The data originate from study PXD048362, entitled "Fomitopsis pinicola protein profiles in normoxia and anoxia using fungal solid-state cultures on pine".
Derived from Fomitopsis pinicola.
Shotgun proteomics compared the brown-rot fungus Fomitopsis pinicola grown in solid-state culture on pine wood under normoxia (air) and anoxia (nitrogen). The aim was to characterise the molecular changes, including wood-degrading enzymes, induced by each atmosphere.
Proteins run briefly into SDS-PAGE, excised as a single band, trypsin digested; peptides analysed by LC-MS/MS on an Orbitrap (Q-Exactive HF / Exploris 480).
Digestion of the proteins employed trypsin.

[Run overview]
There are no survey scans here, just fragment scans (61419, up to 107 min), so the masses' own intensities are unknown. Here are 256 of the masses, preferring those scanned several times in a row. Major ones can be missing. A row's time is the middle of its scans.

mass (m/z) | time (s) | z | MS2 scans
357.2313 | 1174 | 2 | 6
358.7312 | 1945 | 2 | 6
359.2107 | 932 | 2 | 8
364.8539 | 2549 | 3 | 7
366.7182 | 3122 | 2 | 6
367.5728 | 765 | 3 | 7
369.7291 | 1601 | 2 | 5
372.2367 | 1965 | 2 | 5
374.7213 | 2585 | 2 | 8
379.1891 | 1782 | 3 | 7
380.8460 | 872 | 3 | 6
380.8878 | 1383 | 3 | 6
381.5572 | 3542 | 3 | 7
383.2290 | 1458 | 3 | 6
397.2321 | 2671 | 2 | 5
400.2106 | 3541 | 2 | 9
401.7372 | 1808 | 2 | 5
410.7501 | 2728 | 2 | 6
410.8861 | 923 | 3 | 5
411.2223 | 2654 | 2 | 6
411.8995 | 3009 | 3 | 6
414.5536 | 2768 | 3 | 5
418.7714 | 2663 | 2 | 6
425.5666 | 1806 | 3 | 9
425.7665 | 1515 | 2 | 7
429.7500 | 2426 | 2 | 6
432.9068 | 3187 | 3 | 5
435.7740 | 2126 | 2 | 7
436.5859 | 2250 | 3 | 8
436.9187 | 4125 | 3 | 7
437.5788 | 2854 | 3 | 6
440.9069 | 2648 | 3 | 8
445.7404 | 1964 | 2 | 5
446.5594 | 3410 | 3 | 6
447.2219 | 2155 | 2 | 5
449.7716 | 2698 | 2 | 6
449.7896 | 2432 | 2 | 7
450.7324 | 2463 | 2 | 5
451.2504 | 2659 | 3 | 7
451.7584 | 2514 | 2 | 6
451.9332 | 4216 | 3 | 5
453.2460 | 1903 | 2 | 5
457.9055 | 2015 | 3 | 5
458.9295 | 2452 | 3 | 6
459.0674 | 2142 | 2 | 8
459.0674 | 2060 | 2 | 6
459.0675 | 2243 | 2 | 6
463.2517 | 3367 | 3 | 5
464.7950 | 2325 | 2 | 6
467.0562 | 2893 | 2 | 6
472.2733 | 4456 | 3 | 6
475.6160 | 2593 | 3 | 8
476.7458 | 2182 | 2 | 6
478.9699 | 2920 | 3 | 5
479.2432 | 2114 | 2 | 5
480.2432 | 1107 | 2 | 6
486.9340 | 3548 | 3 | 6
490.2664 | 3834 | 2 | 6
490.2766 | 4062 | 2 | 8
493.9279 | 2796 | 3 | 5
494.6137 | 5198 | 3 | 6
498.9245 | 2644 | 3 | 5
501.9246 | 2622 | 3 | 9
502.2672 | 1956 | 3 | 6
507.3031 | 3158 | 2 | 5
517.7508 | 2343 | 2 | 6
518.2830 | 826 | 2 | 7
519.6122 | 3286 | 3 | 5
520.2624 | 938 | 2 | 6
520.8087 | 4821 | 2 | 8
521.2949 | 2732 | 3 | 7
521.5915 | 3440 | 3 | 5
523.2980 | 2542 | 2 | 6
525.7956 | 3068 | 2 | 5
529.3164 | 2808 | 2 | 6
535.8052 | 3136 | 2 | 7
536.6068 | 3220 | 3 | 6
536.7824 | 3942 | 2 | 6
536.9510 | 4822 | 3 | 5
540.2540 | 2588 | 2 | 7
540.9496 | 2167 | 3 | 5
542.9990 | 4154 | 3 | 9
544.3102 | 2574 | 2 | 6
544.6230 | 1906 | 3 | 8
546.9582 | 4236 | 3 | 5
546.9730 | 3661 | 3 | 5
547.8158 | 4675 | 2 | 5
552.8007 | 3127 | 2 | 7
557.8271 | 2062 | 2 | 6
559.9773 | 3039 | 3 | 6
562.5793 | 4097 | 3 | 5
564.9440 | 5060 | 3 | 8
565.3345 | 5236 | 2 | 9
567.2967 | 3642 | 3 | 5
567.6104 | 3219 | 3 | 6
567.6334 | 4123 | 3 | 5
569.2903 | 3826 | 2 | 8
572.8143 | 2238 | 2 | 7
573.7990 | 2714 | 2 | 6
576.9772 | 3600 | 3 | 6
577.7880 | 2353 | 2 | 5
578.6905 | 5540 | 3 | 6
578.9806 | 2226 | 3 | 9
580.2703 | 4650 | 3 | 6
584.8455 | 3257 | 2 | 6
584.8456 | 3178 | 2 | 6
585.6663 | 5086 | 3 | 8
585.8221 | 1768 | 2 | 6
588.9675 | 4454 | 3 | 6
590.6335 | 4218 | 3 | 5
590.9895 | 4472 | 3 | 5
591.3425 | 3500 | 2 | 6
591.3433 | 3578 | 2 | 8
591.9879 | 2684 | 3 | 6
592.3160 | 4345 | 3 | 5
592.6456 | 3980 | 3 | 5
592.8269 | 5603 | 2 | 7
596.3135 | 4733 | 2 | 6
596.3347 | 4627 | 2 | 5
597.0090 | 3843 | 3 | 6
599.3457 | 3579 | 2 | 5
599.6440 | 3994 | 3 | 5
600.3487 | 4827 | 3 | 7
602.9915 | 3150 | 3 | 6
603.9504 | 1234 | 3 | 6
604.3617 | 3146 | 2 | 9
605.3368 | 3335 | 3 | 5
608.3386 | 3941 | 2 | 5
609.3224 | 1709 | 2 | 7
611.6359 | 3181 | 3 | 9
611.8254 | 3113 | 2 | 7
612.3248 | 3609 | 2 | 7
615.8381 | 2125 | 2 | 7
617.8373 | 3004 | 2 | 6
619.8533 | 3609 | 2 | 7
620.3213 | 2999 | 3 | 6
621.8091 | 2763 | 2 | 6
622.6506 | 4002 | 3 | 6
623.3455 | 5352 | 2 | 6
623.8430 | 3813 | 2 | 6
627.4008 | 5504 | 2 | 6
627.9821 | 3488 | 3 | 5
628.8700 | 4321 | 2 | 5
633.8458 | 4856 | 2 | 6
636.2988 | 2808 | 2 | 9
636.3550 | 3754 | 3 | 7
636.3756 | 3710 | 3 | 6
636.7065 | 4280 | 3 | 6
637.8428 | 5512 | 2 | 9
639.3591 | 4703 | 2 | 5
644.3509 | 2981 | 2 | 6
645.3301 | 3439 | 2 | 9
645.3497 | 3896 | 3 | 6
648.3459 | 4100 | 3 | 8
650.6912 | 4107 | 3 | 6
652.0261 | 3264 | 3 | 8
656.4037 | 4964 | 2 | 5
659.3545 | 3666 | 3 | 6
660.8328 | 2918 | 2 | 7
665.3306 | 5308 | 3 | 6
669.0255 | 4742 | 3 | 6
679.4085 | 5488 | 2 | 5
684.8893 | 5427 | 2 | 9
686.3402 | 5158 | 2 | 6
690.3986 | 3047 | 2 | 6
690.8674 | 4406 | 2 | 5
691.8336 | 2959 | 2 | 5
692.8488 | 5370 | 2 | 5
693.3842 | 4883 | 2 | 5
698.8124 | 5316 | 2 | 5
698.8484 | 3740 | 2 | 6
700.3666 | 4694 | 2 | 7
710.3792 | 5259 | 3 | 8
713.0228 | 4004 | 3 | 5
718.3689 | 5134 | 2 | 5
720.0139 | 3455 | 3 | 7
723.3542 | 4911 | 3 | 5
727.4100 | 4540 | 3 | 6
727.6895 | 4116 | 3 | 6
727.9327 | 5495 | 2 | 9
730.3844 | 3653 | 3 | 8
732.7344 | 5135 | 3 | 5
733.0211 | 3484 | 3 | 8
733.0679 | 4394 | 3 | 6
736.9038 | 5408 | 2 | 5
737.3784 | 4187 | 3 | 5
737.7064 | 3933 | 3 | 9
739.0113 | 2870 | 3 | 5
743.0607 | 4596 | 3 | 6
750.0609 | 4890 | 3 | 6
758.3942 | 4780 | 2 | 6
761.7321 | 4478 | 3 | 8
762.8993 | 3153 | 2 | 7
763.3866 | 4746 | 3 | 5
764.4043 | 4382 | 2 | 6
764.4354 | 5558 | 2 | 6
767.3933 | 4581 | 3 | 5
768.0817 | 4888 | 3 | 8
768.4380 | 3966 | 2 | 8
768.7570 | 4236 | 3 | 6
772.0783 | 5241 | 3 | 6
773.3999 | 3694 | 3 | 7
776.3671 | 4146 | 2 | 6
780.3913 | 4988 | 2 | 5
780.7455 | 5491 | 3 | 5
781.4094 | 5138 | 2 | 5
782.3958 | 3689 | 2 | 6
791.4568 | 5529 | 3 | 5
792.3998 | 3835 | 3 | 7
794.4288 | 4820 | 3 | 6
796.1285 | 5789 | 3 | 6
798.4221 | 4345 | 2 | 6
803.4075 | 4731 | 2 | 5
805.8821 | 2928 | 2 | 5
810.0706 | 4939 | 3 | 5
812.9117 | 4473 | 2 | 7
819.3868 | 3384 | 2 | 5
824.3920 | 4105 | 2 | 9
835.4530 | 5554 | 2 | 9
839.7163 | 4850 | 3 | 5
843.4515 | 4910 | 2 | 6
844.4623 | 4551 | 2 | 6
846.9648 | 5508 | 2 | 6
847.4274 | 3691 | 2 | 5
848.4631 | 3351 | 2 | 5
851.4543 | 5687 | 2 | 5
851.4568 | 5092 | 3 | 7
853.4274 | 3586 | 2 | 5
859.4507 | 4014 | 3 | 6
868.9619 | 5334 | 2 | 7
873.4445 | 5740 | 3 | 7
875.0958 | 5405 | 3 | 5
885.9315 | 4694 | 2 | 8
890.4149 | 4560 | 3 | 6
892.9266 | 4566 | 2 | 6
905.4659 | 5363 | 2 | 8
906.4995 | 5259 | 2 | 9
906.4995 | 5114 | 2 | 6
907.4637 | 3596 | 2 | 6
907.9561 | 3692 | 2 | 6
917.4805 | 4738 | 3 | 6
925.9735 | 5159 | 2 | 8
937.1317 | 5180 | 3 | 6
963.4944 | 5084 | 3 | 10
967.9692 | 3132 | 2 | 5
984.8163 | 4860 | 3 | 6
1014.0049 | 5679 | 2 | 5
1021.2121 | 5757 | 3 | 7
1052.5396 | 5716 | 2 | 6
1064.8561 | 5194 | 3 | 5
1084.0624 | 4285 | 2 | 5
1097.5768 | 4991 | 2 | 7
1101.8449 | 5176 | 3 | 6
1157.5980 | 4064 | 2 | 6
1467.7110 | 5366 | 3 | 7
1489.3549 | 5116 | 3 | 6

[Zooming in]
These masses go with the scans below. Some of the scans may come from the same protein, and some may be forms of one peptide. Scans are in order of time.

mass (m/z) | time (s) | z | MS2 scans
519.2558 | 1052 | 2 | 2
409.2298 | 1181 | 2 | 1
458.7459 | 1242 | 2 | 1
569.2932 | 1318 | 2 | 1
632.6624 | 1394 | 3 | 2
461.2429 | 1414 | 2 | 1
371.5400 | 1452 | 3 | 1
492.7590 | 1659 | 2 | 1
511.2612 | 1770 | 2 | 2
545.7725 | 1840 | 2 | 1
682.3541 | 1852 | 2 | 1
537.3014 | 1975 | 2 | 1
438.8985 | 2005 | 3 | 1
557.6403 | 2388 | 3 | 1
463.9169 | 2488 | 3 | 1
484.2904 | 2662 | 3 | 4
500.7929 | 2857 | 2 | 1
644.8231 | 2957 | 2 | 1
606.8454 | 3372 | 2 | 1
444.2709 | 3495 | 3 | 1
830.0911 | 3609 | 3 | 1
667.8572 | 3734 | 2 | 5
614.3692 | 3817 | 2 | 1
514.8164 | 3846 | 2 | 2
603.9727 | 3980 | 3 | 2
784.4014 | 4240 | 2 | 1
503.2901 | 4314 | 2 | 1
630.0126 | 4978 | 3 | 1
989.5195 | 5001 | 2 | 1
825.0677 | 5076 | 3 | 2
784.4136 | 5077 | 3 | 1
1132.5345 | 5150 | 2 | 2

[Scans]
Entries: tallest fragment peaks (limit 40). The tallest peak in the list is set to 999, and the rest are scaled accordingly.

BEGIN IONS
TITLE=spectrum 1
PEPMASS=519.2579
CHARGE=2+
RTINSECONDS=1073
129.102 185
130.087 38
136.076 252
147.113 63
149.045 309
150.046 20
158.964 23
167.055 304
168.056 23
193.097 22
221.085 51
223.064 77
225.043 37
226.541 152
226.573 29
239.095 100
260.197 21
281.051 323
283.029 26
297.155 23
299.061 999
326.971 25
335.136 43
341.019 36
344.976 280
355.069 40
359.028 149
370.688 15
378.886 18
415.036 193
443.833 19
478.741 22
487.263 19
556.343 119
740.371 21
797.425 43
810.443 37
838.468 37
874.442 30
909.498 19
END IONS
Best candidate: YGNM[+15.9949]PAQLK - good
Marked peaks: 129.10 [y1-H2O], 130.09 [y1-NH3], 136.08 [immonium Y], 147.11 [y1], 193.10 [a2], 260.20 [y2], 335.14 [b3], 556.34 [y5], 810.44 [y8-CH4SO], 874.44 [y8]

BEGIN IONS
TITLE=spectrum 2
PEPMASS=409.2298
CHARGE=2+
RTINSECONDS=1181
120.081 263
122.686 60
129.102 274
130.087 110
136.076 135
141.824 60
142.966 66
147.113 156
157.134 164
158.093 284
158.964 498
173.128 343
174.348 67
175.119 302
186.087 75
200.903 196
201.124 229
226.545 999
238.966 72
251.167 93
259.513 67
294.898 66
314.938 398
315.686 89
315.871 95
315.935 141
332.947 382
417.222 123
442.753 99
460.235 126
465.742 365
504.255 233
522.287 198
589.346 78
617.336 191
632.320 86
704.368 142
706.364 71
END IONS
Best candidate: LSLSGGQR - firm
Marked peaks: 158.09 [y1-NH3], 173.13 [a2], 175.12 [y1], 201.12 [b2], 417.22 [y4], 504.26 [y5], 617.34 [y6], 704.37 [y7]

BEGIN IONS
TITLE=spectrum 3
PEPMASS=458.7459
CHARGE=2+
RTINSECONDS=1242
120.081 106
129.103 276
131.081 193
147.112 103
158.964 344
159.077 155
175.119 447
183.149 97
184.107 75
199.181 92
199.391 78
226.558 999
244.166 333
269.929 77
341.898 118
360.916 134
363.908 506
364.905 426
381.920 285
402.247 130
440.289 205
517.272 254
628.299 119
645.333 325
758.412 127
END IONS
Best candidate: SAIQDINR - firm
Marked peaks: 131.08 [a2], 159.08 [b2], 175.12 [y1], 244.17 [a3], 402.25 [y3], 517.27 [y4], 628.30 [y5-NH3], 645.33 [y5], 758.41 [y6]

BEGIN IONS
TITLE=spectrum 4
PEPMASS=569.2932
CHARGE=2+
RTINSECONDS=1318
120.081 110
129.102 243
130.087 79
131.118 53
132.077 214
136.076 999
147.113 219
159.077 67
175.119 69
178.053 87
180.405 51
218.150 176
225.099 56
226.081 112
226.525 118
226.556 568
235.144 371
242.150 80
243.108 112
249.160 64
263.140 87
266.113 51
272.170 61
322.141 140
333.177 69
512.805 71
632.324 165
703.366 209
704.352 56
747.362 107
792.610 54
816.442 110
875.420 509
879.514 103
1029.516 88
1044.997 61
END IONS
Best candidate: TGYIAPTTEGK - firm
Marked peaks: 129.10 [y1-H2O], 130.09 [y1-NH3], 136.08 [immonium Y], 147.11 [y1], 159.08 [b2], 322.14 [b3], 333.18 [y3], 632.32 [y6], 703.37 [y7], 704.35 [b7], 816.44 [y8]

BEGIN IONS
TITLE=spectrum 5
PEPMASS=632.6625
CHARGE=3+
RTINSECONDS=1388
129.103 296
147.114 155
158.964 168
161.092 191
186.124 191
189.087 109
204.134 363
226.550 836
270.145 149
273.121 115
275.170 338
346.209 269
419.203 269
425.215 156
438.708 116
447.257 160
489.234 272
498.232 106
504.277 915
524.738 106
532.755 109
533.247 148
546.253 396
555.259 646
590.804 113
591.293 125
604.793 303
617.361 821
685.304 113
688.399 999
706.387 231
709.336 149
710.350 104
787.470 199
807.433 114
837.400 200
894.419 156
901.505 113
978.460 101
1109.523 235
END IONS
Best candidate: TSVHHFQGTNVALGTAAGK - firm
Marked peaks: 129.10 [y1-H2O], 147.11 [y1], 161.09 [a2], 186.12 [y2-H2O], 189.09 [b2], 204.13 [y2], 270.15 [b3-H2O], 273.12 [int. GTN], 275.17 [y3], 346.21 [y4], 419.20 [b7^2], 425.22 [b4], 438.71 [b8-H2O^2], 447.26 [y5], 489.23 [b9-H2O^2], 498.23 [b9^2], 504.28 [y6], 546.25 [b10-H2O^2], 555.26 [b10^2], 604.79 [b11^2], 617.36 [y7], 688.40 [y8], 709.34 [b6], 787.47 [y9], 837.40 [b7], 894.42 [b8], 901.51 [y10], 1109.52 [b10]

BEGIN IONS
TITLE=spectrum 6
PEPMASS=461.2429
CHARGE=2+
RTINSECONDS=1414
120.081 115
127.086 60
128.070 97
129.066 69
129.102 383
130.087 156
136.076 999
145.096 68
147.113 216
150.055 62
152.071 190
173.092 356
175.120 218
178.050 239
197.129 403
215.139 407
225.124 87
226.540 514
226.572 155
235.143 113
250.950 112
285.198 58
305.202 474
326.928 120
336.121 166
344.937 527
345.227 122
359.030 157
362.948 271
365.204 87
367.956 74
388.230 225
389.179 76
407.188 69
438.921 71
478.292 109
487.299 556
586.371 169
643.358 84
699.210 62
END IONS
Best candidate: GDYVVAAAR - fair
Marked peaks: 136.08 [immonium Y], 175.12 [y1], 336.12 [b3], 388.23 [y4], 487.30 [y5], 586.37 [y6]

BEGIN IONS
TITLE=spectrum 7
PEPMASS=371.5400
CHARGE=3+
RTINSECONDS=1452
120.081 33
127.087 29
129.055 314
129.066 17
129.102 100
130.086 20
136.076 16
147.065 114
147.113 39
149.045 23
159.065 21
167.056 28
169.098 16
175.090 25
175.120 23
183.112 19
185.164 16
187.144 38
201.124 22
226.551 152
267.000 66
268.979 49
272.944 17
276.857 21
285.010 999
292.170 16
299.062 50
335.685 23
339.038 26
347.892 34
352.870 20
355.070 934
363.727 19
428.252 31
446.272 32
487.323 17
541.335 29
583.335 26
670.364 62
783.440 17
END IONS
Best candidate: LDTLSHTGLR - good
Marked peaks: 175.12 [y1], 201.12 [a2], 292.17 [y5^2], 335.69 [y6^2], 446.27 [y4], 583.34 [y5], 670.36 [y6], 783.44 [y7]

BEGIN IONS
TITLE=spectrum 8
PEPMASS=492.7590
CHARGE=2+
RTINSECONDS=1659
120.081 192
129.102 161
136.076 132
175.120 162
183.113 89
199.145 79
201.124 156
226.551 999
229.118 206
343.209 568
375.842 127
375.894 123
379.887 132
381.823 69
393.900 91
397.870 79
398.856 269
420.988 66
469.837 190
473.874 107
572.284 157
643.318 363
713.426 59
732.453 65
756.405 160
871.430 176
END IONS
Best candidate: LDIANDPAR - firm
Marked peaks: 175.12 [y1], 201.12 [a2], 229.12 [b2], 343.21 [y3], 572.28 [y5], 643.32 [y6], 756.41 [y7], 871.43 [y8]

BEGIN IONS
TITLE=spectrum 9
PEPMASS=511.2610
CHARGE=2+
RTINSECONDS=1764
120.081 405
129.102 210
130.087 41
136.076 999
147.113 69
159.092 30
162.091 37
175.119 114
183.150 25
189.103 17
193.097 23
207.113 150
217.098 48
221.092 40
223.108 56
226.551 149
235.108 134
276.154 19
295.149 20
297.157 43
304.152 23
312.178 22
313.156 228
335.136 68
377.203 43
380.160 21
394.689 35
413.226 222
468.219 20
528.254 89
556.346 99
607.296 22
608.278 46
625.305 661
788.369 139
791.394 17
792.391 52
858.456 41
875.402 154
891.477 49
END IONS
Compared with scan 1, the neutral mass is about 15.99 Da lighter. Recurring here: scan 1's b3, y1 and y5. Shifted by that mass: scan 1's y8 to 858.46.
Best candidate: YGNMPAQLK - firm
Marked peaks: 129.10 [y1-H2O], 130.09 [y1-NH3], 136.08 [immonium Y], 147.11 [y1], 193.10 [a2], 221.09 [b2], 297.16 [int. PAQ], 335.14 [b3], 556.35 [y5], 858.46 [y8], 875.40 [b8]

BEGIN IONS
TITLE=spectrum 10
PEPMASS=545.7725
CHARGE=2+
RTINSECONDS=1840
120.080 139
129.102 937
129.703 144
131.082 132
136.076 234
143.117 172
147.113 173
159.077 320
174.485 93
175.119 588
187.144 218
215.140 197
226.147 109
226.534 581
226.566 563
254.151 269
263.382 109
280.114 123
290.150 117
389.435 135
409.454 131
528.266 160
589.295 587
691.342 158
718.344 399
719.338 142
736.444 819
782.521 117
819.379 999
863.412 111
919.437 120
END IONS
Best candidate: GTITEGLEDR - firm
Marked peaks: 131.08 [a2], 159.08 [b2], 175.12 [y1], 254.15 [b3-H2O], 290.15 [y2], 589.30 [y5], 718.34 [y6], 819.38 [y7]

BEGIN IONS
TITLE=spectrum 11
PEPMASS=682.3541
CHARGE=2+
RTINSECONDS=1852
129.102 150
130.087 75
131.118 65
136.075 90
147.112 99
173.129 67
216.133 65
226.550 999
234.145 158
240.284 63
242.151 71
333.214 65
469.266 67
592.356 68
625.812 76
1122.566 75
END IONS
Best candidate: IQGEHFYGVVSK - good
Marked peaks: 129.10 [y1-H2O], 130.09 [y1-NH3], 136.08 [immonium Y], 147.11 [y1], 216.13 [y2-H2O], 234.15 [y2], 242.15 [b2], 333.21 [y3], 625.81 [y11^2], 1122.57 [y10]

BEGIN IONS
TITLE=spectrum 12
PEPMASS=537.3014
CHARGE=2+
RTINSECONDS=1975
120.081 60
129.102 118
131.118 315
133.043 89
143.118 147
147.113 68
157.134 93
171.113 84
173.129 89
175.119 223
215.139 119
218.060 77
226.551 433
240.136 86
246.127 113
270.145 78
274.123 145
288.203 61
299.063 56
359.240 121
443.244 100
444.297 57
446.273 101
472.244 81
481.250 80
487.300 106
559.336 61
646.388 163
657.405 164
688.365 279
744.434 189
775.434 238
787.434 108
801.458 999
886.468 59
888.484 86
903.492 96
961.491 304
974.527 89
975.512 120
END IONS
Best candidate: VAQESLSALR - firm
Marked peaks: 143.12 [a2], 171.11 [b2], 175.12 [y1], 288.20 [y2], 359.24 [y3], 443.24 [y8-H2O^2], 446.27 [y4], 646.39 [y6], 775.43 [y7], 886.47 [y8-NH3], 903.49 [y8], 974.53 [y9]
Looks chimeric with: LC[+57.0215]GSGLQAIR/2 at m/z 537.79, with 274.12 [b2], 487.30 [y4], 657.41 [y6], 744.43 [y7], 801.46 [y8], 961.49 [y9]

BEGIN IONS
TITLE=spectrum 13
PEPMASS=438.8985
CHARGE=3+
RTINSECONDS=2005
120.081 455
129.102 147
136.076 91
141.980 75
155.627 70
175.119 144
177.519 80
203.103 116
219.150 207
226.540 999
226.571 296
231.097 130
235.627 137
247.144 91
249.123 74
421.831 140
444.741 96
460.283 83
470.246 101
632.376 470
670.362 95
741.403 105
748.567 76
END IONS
Best candidate: VPTEFASLHASR - good
Marked peaks: 120.08 [immonium F], 175.12 [y1], 235.63 [y4^2], 444.74 [y8^2], 470.25 [y4], 670.36 [y6], 741.40 [y7]

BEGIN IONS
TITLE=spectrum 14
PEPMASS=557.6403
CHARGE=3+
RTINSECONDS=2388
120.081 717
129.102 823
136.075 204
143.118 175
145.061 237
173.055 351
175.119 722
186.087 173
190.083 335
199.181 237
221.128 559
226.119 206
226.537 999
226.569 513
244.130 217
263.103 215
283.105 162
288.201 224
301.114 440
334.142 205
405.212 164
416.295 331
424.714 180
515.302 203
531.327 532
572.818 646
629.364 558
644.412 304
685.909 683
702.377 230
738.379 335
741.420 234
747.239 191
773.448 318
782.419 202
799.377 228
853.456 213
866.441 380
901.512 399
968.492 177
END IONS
Best candidate: DGQLLDKQEIDKIR - firm
Marked peaks: 145.06 [a2], 173.06 [b2], 175.12 [y1], 186.09 [int. GQ], 244.13 [int. DK], 283.11 [b3-H2O], 288.20 [y2], 301.11 [b3], 416.30 [y3], 515.30 [y8^2], 531.33 [y4], 572.82 [y9^2], 629.36 [y10^2], 644.41 [y5], 685.91 [y11^2], 741.42 [y12-NH3^2], 773.45 [y6], 901.51 [y7]

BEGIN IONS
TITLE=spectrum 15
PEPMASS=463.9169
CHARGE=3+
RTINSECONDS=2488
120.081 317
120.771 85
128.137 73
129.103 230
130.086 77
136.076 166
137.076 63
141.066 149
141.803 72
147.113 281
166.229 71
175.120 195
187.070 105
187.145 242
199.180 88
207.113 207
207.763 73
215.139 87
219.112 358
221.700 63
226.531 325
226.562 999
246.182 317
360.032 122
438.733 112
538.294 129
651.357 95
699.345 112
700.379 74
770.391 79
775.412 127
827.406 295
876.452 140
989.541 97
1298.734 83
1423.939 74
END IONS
Best candidate: ADTILTGHYLASK - good
Marked peaks: 129.10 [y1-H2O], 130.09 [y1-NH3], 136.08 [immonium Y], 147.11 [y1], 187.07 [b2], 438.73 [y8^2], 700.38 [y6-H2O], 775.41 [y7], 876.45 [y8], 989.54 [y9]

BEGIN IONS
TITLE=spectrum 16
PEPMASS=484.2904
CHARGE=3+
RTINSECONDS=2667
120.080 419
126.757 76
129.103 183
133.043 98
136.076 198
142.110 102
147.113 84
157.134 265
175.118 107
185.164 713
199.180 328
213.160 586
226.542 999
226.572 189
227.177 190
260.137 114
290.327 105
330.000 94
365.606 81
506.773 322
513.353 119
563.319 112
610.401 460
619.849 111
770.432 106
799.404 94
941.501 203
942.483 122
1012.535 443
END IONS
Best candidate: LVLIAGNC[+57.0215]PPLRK - firm
Marked peaks: 129.10 [y1-H2O], 133.04 [immonium C(cam)], 147.11 [y1], 185.16 [a2], 199.18 [int. LI-CO], 213.16 [b2], 227.18 [int. LI], 506.77 [y9^2], 513.35 [y4], 563.32 [y10^2], 610.40 [y5], 619.85 [y11^2], 770.43 [y6], 941.50 [y8], 1012.54 [y9]

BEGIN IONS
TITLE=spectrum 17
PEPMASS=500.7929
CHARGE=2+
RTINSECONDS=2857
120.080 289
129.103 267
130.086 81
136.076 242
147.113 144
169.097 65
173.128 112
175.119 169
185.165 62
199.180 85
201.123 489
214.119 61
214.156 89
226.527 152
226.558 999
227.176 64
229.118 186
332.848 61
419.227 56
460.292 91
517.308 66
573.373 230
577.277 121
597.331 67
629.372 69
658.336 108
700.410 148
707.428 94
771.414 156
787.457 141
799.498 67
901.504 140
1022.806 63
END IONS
Best candidate: VNDVLTLAR - firm
Marked peaks: 175.12 [y1], 214.12 [b2], 460.29 [y4], 573.37 [y5], 787.46 [y7], 901.50 [y8]

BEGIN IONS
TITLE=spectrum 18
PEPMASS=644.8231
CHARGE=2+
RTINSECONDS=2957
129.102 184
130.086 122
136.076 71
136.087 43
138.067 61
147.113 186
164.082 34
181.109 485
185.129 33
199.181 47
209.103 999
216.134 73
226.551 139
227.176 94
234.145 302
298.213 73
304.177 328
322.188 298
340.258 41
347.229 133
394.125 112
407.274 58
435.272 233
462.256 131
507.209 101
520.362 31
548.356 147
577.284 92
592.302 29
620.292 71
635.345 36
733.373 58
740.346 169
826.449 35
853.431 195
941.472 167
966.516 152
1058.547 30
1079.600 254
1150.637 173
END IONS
Best candidate: TEGLENDLIER - tentative
Marked peaks: 1058.55 [y9]
Looks chimeric with: HALIIYDDLSK/2 at m/z 644.35, with 147.11 [y1], 209.10 [b2], 234.15 [y2], 322.19 [b3], 347.23 [y3], 435.27 [b4], 462.26 [y4], 548.36 [b5], 577.28 [y5], 740.35 [y6], 826.45 [b7], 853.43 [y7], 941.47 [b8], 966.52 [y8], 1079.60 [y9], 1150.64 [y10]

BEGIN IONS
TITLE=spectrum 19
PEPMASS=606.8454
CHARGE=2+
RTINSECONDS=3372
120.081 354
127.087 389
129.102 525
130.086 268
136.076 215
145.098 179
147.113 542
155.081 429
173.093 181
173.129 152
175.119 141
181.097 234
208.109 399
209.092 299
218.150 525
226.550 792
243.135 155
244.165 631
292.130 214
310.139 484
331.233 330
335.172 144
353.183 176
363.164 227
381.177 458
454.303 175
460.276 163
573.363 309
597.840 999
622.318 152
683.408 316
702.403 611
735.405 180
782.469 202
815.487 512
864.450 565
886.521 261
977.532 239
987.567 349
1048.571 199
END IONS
Best candidate: QPTALELELAK - firm
Marked peaks: 129.10 [y1-H2O], 130.09 [y1-NH3], 145.10 [int. TA-CO], 147.11 [y1], 155.08 [int. TA-H2O], 173.09 [int. TA], 208.11 [b2-H2O], 209.09 [b2-NH3], 218.15 [y2], 243.14 [int. LE], 310.14 [b3-NH3], 331.23 [y3], 381.18 [b4-NH3], 460.28 [y4], 573.36 [y5], 597.84 [parent-H2O^2], 622.32 [b6-H2O], 702.40 [y6], 735.41 [b7-H2O], 815.49 [y7], 864.45 [b8-H2O], 886.52 [y8], 977.53 [b9-H2O], 987.57 [y9], 1048.57 [b10-H2O]

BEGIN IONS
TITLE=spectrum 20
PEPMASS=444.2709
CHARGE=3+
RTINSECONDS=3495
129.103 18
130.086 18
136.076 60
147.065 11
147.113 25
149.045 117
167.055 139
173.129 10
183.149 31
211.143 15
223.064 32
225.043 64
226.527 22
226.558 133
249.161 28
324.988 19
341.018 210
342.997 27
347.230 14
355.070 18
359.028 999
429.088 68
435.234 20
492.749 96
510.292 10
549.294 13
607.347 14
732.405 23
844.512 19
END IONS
Best candidate: YLPILIDKVEK - tentative
Marked peaks: 129.10 [y1-H2O], 130.09 [y1-NH3], 136.08 [immonium Y], 147.11 [y1], 249.16 [a2], 844.51 [y7]

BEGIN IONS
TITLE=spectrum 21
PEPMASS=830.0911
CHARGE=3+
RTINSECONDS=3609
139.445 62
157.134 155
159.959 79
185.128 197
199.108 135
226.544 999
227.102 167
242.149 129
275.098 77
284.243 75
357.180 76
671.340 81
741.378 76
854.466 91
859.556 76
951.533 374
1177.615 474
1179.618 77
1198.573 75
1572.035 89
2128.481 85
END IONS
Best candidate: ALGVDAVEVQEAEPEPITNEHIK - good
Marked peaks: 157.13 [a2], 185.13 [b2], 199.11 [int. EP-CO], 227.10 [int. EP], 242.15 [b3], 741.38 [y6], 854.47 [b9], 951.53 [y8], 1177.62 [y10]

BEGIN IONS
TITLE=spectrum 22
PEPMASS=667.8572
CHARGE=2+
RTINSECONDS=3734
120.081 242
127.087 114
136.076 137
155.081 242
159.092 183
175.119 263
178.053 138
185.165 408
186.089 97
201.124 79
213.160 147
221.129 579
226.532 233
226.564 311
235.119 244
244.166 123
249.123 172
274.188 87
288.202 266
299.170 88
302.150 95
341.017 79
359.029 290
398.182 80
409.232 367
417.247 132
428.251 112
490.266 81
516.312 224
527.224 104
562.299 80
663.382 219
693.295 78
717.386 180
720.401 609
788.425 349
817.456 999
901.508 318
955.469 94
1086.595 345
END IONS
Best candidate: TFGQLANLSEVR - firm
Marked peaks: 120.08 [immonium F], 175.12 [y1], 221.13 [a2], 249.12 [b2], 274.19 [y2], 299.17 [int. GQL], 490.27 [y4], 717.39 [y6], 788.43 [y7], 901.51 [y8], 1086.60 [y10]
Looks chimeric with: VLDPHYETTEPGFVELR/3 at m/z 668.00, with 213.16 [b2], 288.20 [y2], 417.25 [y3], 516.31 [y4], 562.30 [b5], 663.38 [y5], 720.40 [y6], 817.46 [y7]

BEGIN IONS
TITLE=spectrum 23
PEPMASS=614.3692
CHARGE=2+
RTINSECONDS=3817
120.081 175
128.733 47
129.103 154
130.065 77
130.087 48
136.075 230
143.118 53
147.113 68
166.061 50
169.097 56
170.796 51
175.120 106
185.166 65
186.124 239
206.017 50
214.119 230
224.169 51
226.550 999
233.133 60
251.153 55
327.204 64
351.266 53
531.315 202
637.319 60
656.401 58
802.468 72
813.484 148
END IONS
Best candidate: NVIVSAIPSLSK - good
Marked peaks: 129.10 [y1-H2O], 130.09 [y1-NH3], 147.11 [y1], 186.12 [a2], 214.12 [b2], 327.20 [b3], 531.32 [y5], 802.47 [y8]

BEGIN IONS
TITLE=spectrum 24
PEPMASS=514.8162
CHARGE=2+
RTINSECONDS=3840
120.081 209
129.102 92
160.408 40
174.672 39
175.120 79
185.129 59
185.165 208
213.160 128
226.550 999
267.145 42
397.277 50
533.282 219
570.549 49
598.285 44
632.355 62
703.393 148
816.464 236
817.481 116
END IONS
Best candidate: VIIAVPGGFR - good
Marked peaks: 120.08 [immonium F], 175.12 [y1], 185.13 [int. IA], 185.17 [a2], 213.16 [b2], 267.15 [y5^2], 397.28 [b4], 533.28 [y5], 632.36 [y6], 703.39 [y7], 816.46 [y8]

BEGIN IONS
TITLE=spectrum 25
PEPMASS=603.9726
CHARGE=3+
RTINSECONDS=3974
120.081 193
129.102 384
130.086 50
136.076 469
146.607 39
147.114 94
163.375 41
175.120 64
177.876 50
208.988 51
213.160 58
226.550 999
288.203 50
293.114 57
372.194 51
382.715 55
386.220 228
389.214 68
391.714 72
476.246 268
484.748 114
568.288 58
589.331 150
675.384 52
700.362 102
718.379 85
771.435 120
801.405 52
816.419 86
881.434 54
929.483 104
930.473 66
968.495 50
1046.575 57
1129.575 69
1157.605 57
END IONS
Best candidate: VSDLHTLYYEISGNAK - good
Marked peaks: 129.10 [y1-H2O], 130.09 [y1-NH3], 136.08 [immonium Y], 147.11 [y1], 372.19 [y4-NH3], 389.21 [y4], 476.25 [y5], 589.33 [y6], 700.36 [y7-H2O], 718.38 [y7], 881.43 [y8], 929.48 [b8], 1157.61 [y10]

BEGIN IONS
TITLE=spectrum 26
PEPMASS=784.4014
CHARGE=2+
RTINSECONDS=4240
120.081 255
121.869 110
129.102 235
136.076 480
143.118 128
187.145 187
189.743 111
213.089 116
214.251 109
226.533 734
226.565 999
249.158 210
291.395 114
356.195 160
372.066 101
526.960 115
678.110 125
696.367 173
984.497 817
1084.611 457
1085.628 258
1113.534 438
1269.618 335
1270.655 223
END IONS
Best candidate: VAQGVEPAYSFMIR - good
Marked peaks: 120.08 [immonium F], 136.08 [immonium Y], 143.12 [a2], 356.20 [b4], 984.50 [y8], 1113.53 [y9], 1269.62 [y11]

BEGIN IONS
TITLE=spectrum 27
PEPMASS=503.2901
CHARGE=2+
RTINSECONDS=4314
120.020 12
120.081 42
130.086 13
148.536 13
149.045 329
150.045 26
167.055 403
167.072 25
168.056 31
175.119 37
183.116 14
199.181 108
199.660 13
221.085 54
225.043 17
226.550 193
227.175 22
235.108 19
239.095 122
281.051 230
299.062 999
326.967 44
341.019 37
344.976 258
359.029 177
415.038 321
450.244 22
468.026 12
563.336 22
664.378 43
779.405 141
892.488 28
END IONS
Best candidate: LLDTLFGAR - good
Marked peaks: 120.08 [immonium F], 175.12 [y1], 199.18 [a2], 227.18 [b2], 450.24 [y4], 563.34 [y5], 664.38 [y6], 779.41 [y7], 892.49 [y8]

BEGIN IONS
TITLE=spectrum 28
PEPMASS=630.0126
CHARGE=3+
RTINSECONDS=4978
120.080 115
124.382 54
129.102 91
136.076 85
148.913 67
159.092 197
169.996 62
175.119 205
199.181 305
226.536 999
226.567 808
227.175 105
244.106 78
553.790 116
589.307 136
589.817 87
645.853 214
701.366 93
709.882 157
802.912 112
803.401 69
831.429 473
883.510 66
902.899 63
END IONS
Best candidate: LLGWQLAPARPFTFDR - good
Marked peaks: 120.08 [immonium F], 159.09 [immonium W], 175.12 [y1], 199.18 [a2], 227.18 [b2], 244.11 [int. GW], 553.79 [y9^2], 589.31 [y10^2], 645.85 [y11^2], 701.37 [y12-NH3^2], 709.88 [y12^2], 802.91 [y13^2], 831.43 [y14^2]

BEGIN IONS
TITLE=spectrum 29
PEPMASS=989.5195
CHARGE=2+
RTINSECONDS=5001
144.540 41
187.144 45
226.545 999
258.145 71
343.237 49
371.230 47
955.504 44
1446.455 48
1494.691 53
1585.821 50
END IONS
Best candidate: LGSILGFC[+57.0215]TVEQGVAVAEK - tentative
Marked peaks: 258.15 [b3], 371.23 [b4]

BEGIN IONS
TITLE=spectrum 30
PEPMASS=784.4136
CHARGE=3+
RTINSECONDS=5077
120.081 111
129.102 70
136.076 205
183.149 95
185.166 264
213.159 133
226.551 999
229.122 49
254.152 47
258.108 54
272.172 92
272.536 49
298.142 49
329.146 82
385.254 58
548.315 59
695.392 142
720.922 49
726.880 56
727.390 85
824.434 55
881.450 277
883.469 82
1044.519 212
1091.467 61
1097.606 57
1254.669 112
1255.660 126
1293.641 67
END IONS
Best candidate: LVAGEALKDAEPLYGEFYLPR - good
Marked peaks: 120.08 [immonium F], 136.08 [immonium Y], 185.17 [a2], 213.16 [b2], 258.11 [int. AGE], 272.17 [y2], 298.14 [int. AEP], 329.15 [int. AGEA], 385.25 [y3], 548.32 [y4], 695.39 [y5], 726.88 [b14-H2O^2], 727.39 [b14-NH3^2], 824.43 [y6], 881.45 [y7], 1044.52 [y8], 1254.67 [y10]

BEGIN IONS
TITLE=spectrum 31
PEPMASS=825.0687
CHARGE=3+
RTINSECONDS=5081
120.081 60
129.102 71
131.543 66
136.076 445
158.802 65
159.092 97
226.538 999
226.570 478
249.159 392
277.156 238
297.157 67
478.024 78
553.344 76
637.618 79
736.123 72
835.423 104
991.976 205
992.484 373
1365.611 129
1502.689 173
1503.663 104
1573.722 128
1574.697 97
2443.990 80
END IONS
Best candidate: LYVDPAQLAHAENDTWANAFAR - good
Marked peaks: 120.08 [immonium F], 136.08 [immonium Y], 159.09 [immonium W], 249.16 [a2], 277.16 [b2], 297.16 [int. PAQ], 835.42 [y7], 991.98 [y18^2], 992.48 [y18^2+i], 1365.61 [y12], 1502.69 [y13], 1573.72 [y14]

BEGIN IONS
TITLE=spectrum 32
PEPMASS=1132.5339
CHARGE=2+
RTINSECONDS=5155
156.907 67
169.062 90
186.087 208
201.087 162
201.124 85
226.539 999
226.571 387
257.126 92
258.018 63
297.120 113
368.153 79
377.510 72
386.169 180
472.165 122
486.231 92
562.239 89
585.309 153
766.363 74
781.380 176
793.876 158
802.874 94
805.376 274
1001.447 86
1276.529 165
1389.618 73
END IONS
Best candidate: VGVM[+15.9949]TVSDPGDSDLLTVAEGQAS - tentative
Marked peaks: 257.13 [int. GQA], 386.17 [int. AEGQ], 472.17 [int. PGDSD], 486.23 [b5-H2O], 562.24 [y6], 585.31 [b6-H2O], 805.38 [b8], 1276.53 [b13], 1389.62 [b14]

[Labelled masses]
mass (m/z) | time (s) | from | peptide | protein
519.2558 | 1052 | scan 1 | YGNM[+15.9949]PAQLK | Flavodoxin-like domain-containing protein (S8FHW4)
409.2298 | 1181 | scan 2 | LSLSGGQR | P-loop containing nucleoside triphosphate hydrolase protein (S8DVJ1)
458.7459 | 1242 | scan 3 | SAIQDINR | assimilatory sulfite reductase (NADPH) (S8E7B9)
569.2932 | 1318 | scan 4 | TGYIAPTTEGK | assimilatory sulfite reductase (NADPH) (S8E7B9)
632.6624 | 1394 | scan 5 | TSVHHFQGTNVALGTAAGK | Ribosomal protein eL8/eL30/eS12/Gadd45 domain-containing protein (S8E8F3)
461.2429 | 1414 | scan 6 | GDYVVAAAR (uncertain) | NAD-binding protein (S8F2Q5), if the peptide is right
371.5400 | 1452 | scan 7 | LDTLSHTGLR | assimilatory sulfite reductase (NADPH) (S8E7B9)
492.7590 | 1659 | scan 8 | LDIANDPAR | assimilatory sulfite reductase (NADPH) (S8E7B9)
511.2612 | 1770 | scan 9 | YGNMPAQLK | Flavodoxin-like domain-containing protein (S8FHW4)
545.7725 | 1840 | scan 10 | GTITEGLEDR | assimilatory sulfite reductase (NADPH) (S8E7B9)
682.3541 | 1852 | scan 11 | IQGEHFYGVVSK | Flavodoxin-like domain-containing protein (S8FHW4)
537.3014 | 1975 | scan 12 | VAQESLSALR | P-loop containing nucleoside triphosphate hydrolase protein (S8DVJ1)
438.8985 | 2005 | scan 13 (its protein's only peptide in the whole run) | VPTEFASLHASR | Uncharacterized protein (S8FJP5) (rests on one peptide)
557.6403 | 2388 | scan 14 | DGQLLDKQEIDKIR | Proline iminopeptidase (S8EK55)
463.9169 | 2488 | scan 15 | ADTILTGHYLASK | NAD-binding protein (S8F2Q5)
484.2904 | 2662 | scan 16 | LVLIAGNC[+57.0215]PPLRK | Ribosomal protein eL8/eL30/eS12/Gadd45 domain-containing protein (S8E8F3)
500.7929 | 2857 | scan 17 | VNDVLTLAR | P-loop containing nucleoside triphosphate hydrolase protein (S8DVJ1)
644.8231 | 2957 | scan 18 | TEGLENDLIER (uncertain) | Adenylosuccinate lyase (S8E3B3), if the peptide is right
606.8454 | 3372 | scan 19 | QPTALELELAK | Flavodoxin-like domain-containing protein (S8FHW4)
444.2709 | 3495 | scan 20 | YLPILIDKVEK (uncertain) | assimilatory sulfite reductase (NADPH) (S8E7B9), if the peptide is right
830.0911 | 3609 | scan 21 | ALGVDAVEVQEAEPEPITNEHIK | assimilatory sulfite reductase (NADPH) (S8E7B9)
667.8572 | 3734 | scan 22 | TFGQLANLSEVR | Flavodoxin-like domain-containing protein (S8FHW4)
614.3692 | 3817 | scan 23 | NVIVSAIPSLSK | assimilatory sulfite reductase (NADPH) (S8E7B9)
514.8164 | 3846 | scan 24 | VIIAVPGGFR | NAD-binding protein (S8F2Q5)
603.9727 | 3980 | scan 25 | VSDLHTLYYEISGNAK | Proline iminopeptidase (S8EK55)
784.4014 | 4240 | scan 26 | VAQGVEPAYSFMIR | assimilatory sulfite reductase (NADPH) (S8E7B9)
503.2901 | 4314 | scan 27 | LLDTLFGAR | assimilatory sulfite reductase (NADPH) (S8E7B9)
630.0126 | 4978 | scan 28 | LLGWQLAPARPFTFDR | assimilatory sulfite reductase (NADPH) (S8E7B9)
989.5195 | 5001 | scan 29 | LGSILGFC[+57.0215]TVEQGVAVAEK (uncertain) | assimilatory sulfite reductase (NADPH) (S8E7B9), if the peptide is right
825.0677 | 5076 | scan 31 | LYVDPAQLAHAENDTWANAFAR | Proline iminopeptidase (S8EK55)
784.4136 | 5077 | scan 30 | LVAGEALKDAEPLYGEFYLPR | assimilatory sulfite reductase (NADPH) (S8E7B9)
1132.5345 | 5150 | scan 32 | VGVM[+15.9949]TVSDPGDSDLLTVAEGQAS (uncertain) | Ribosomal protein eL8/eL30/eS12/Gadd45 domain-containing protein (S8E8F3), if the peptide is right

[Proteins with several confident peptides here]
- Scans 1, 9, 11, 19 and 22: 4 peptides of Flavodoxin-like domain-containing protein (FOMPIDRAFT_100095, S8FHW4, Fomitopsis schrenkii). These scans cover residues 123-131, 190-201 and 219-241 of its 244 residues.
- Scans 2, 12 and 17: 3 peptides of P-loop containing nucleoside triphosphate hydrolase protein (FOMPIDRAFT_160922, S8DVJ1, Fomitopsis schrenkii). These scans cover residues 168-177, 196-204 and 440-447 of its 575 residues.
- Scans 3, 4, 7, 8, 10, 21, 23, 26, 27, 28 and 30: 11 peptides of assimilatory sulfite reductase (NADPH) (FOMPIDRAFT_1049163, S8E7B9, Fomitopsis schrenkii). These scans cover residues 398-415, 875-897, 905-914, 945-958, 1006-1013, 1028-1039, 1071-1091, 1204-1219, 1298-1307 and 1434-1444 of its 1463 residues. Scans 20 and 29 may belong here too.
- Scans 5 and 16: 2 peptides of Ribosomal protein eL8/eL30/eS12/Gadd45 domain-containing protein (FOMPIDRAFT_1162233, S8E8F3, Fomitopsis schrenkii). These scans cover residues 47-59 and 71-89 of its 115 residues. Scan 32 may belong here too.
- Scans 14, 25 and 31: 3 peptides of Proline iminopeptidase (FOMPIDRAFT_1021343, S8EK55, Fomitopsis schrenkii). These scans cover residues 28-43, 217-238 and 252-265 of its 327 residues.
- Scans 15 and 24: 2 peptides of NAD-binding protein (FOMPIDRAFT_146037, S8F2Q5, Fomitopsis schrenkii). These scans cover residues 150-162 and 183-192 of its 303 residues. Scan 6 may belong here too.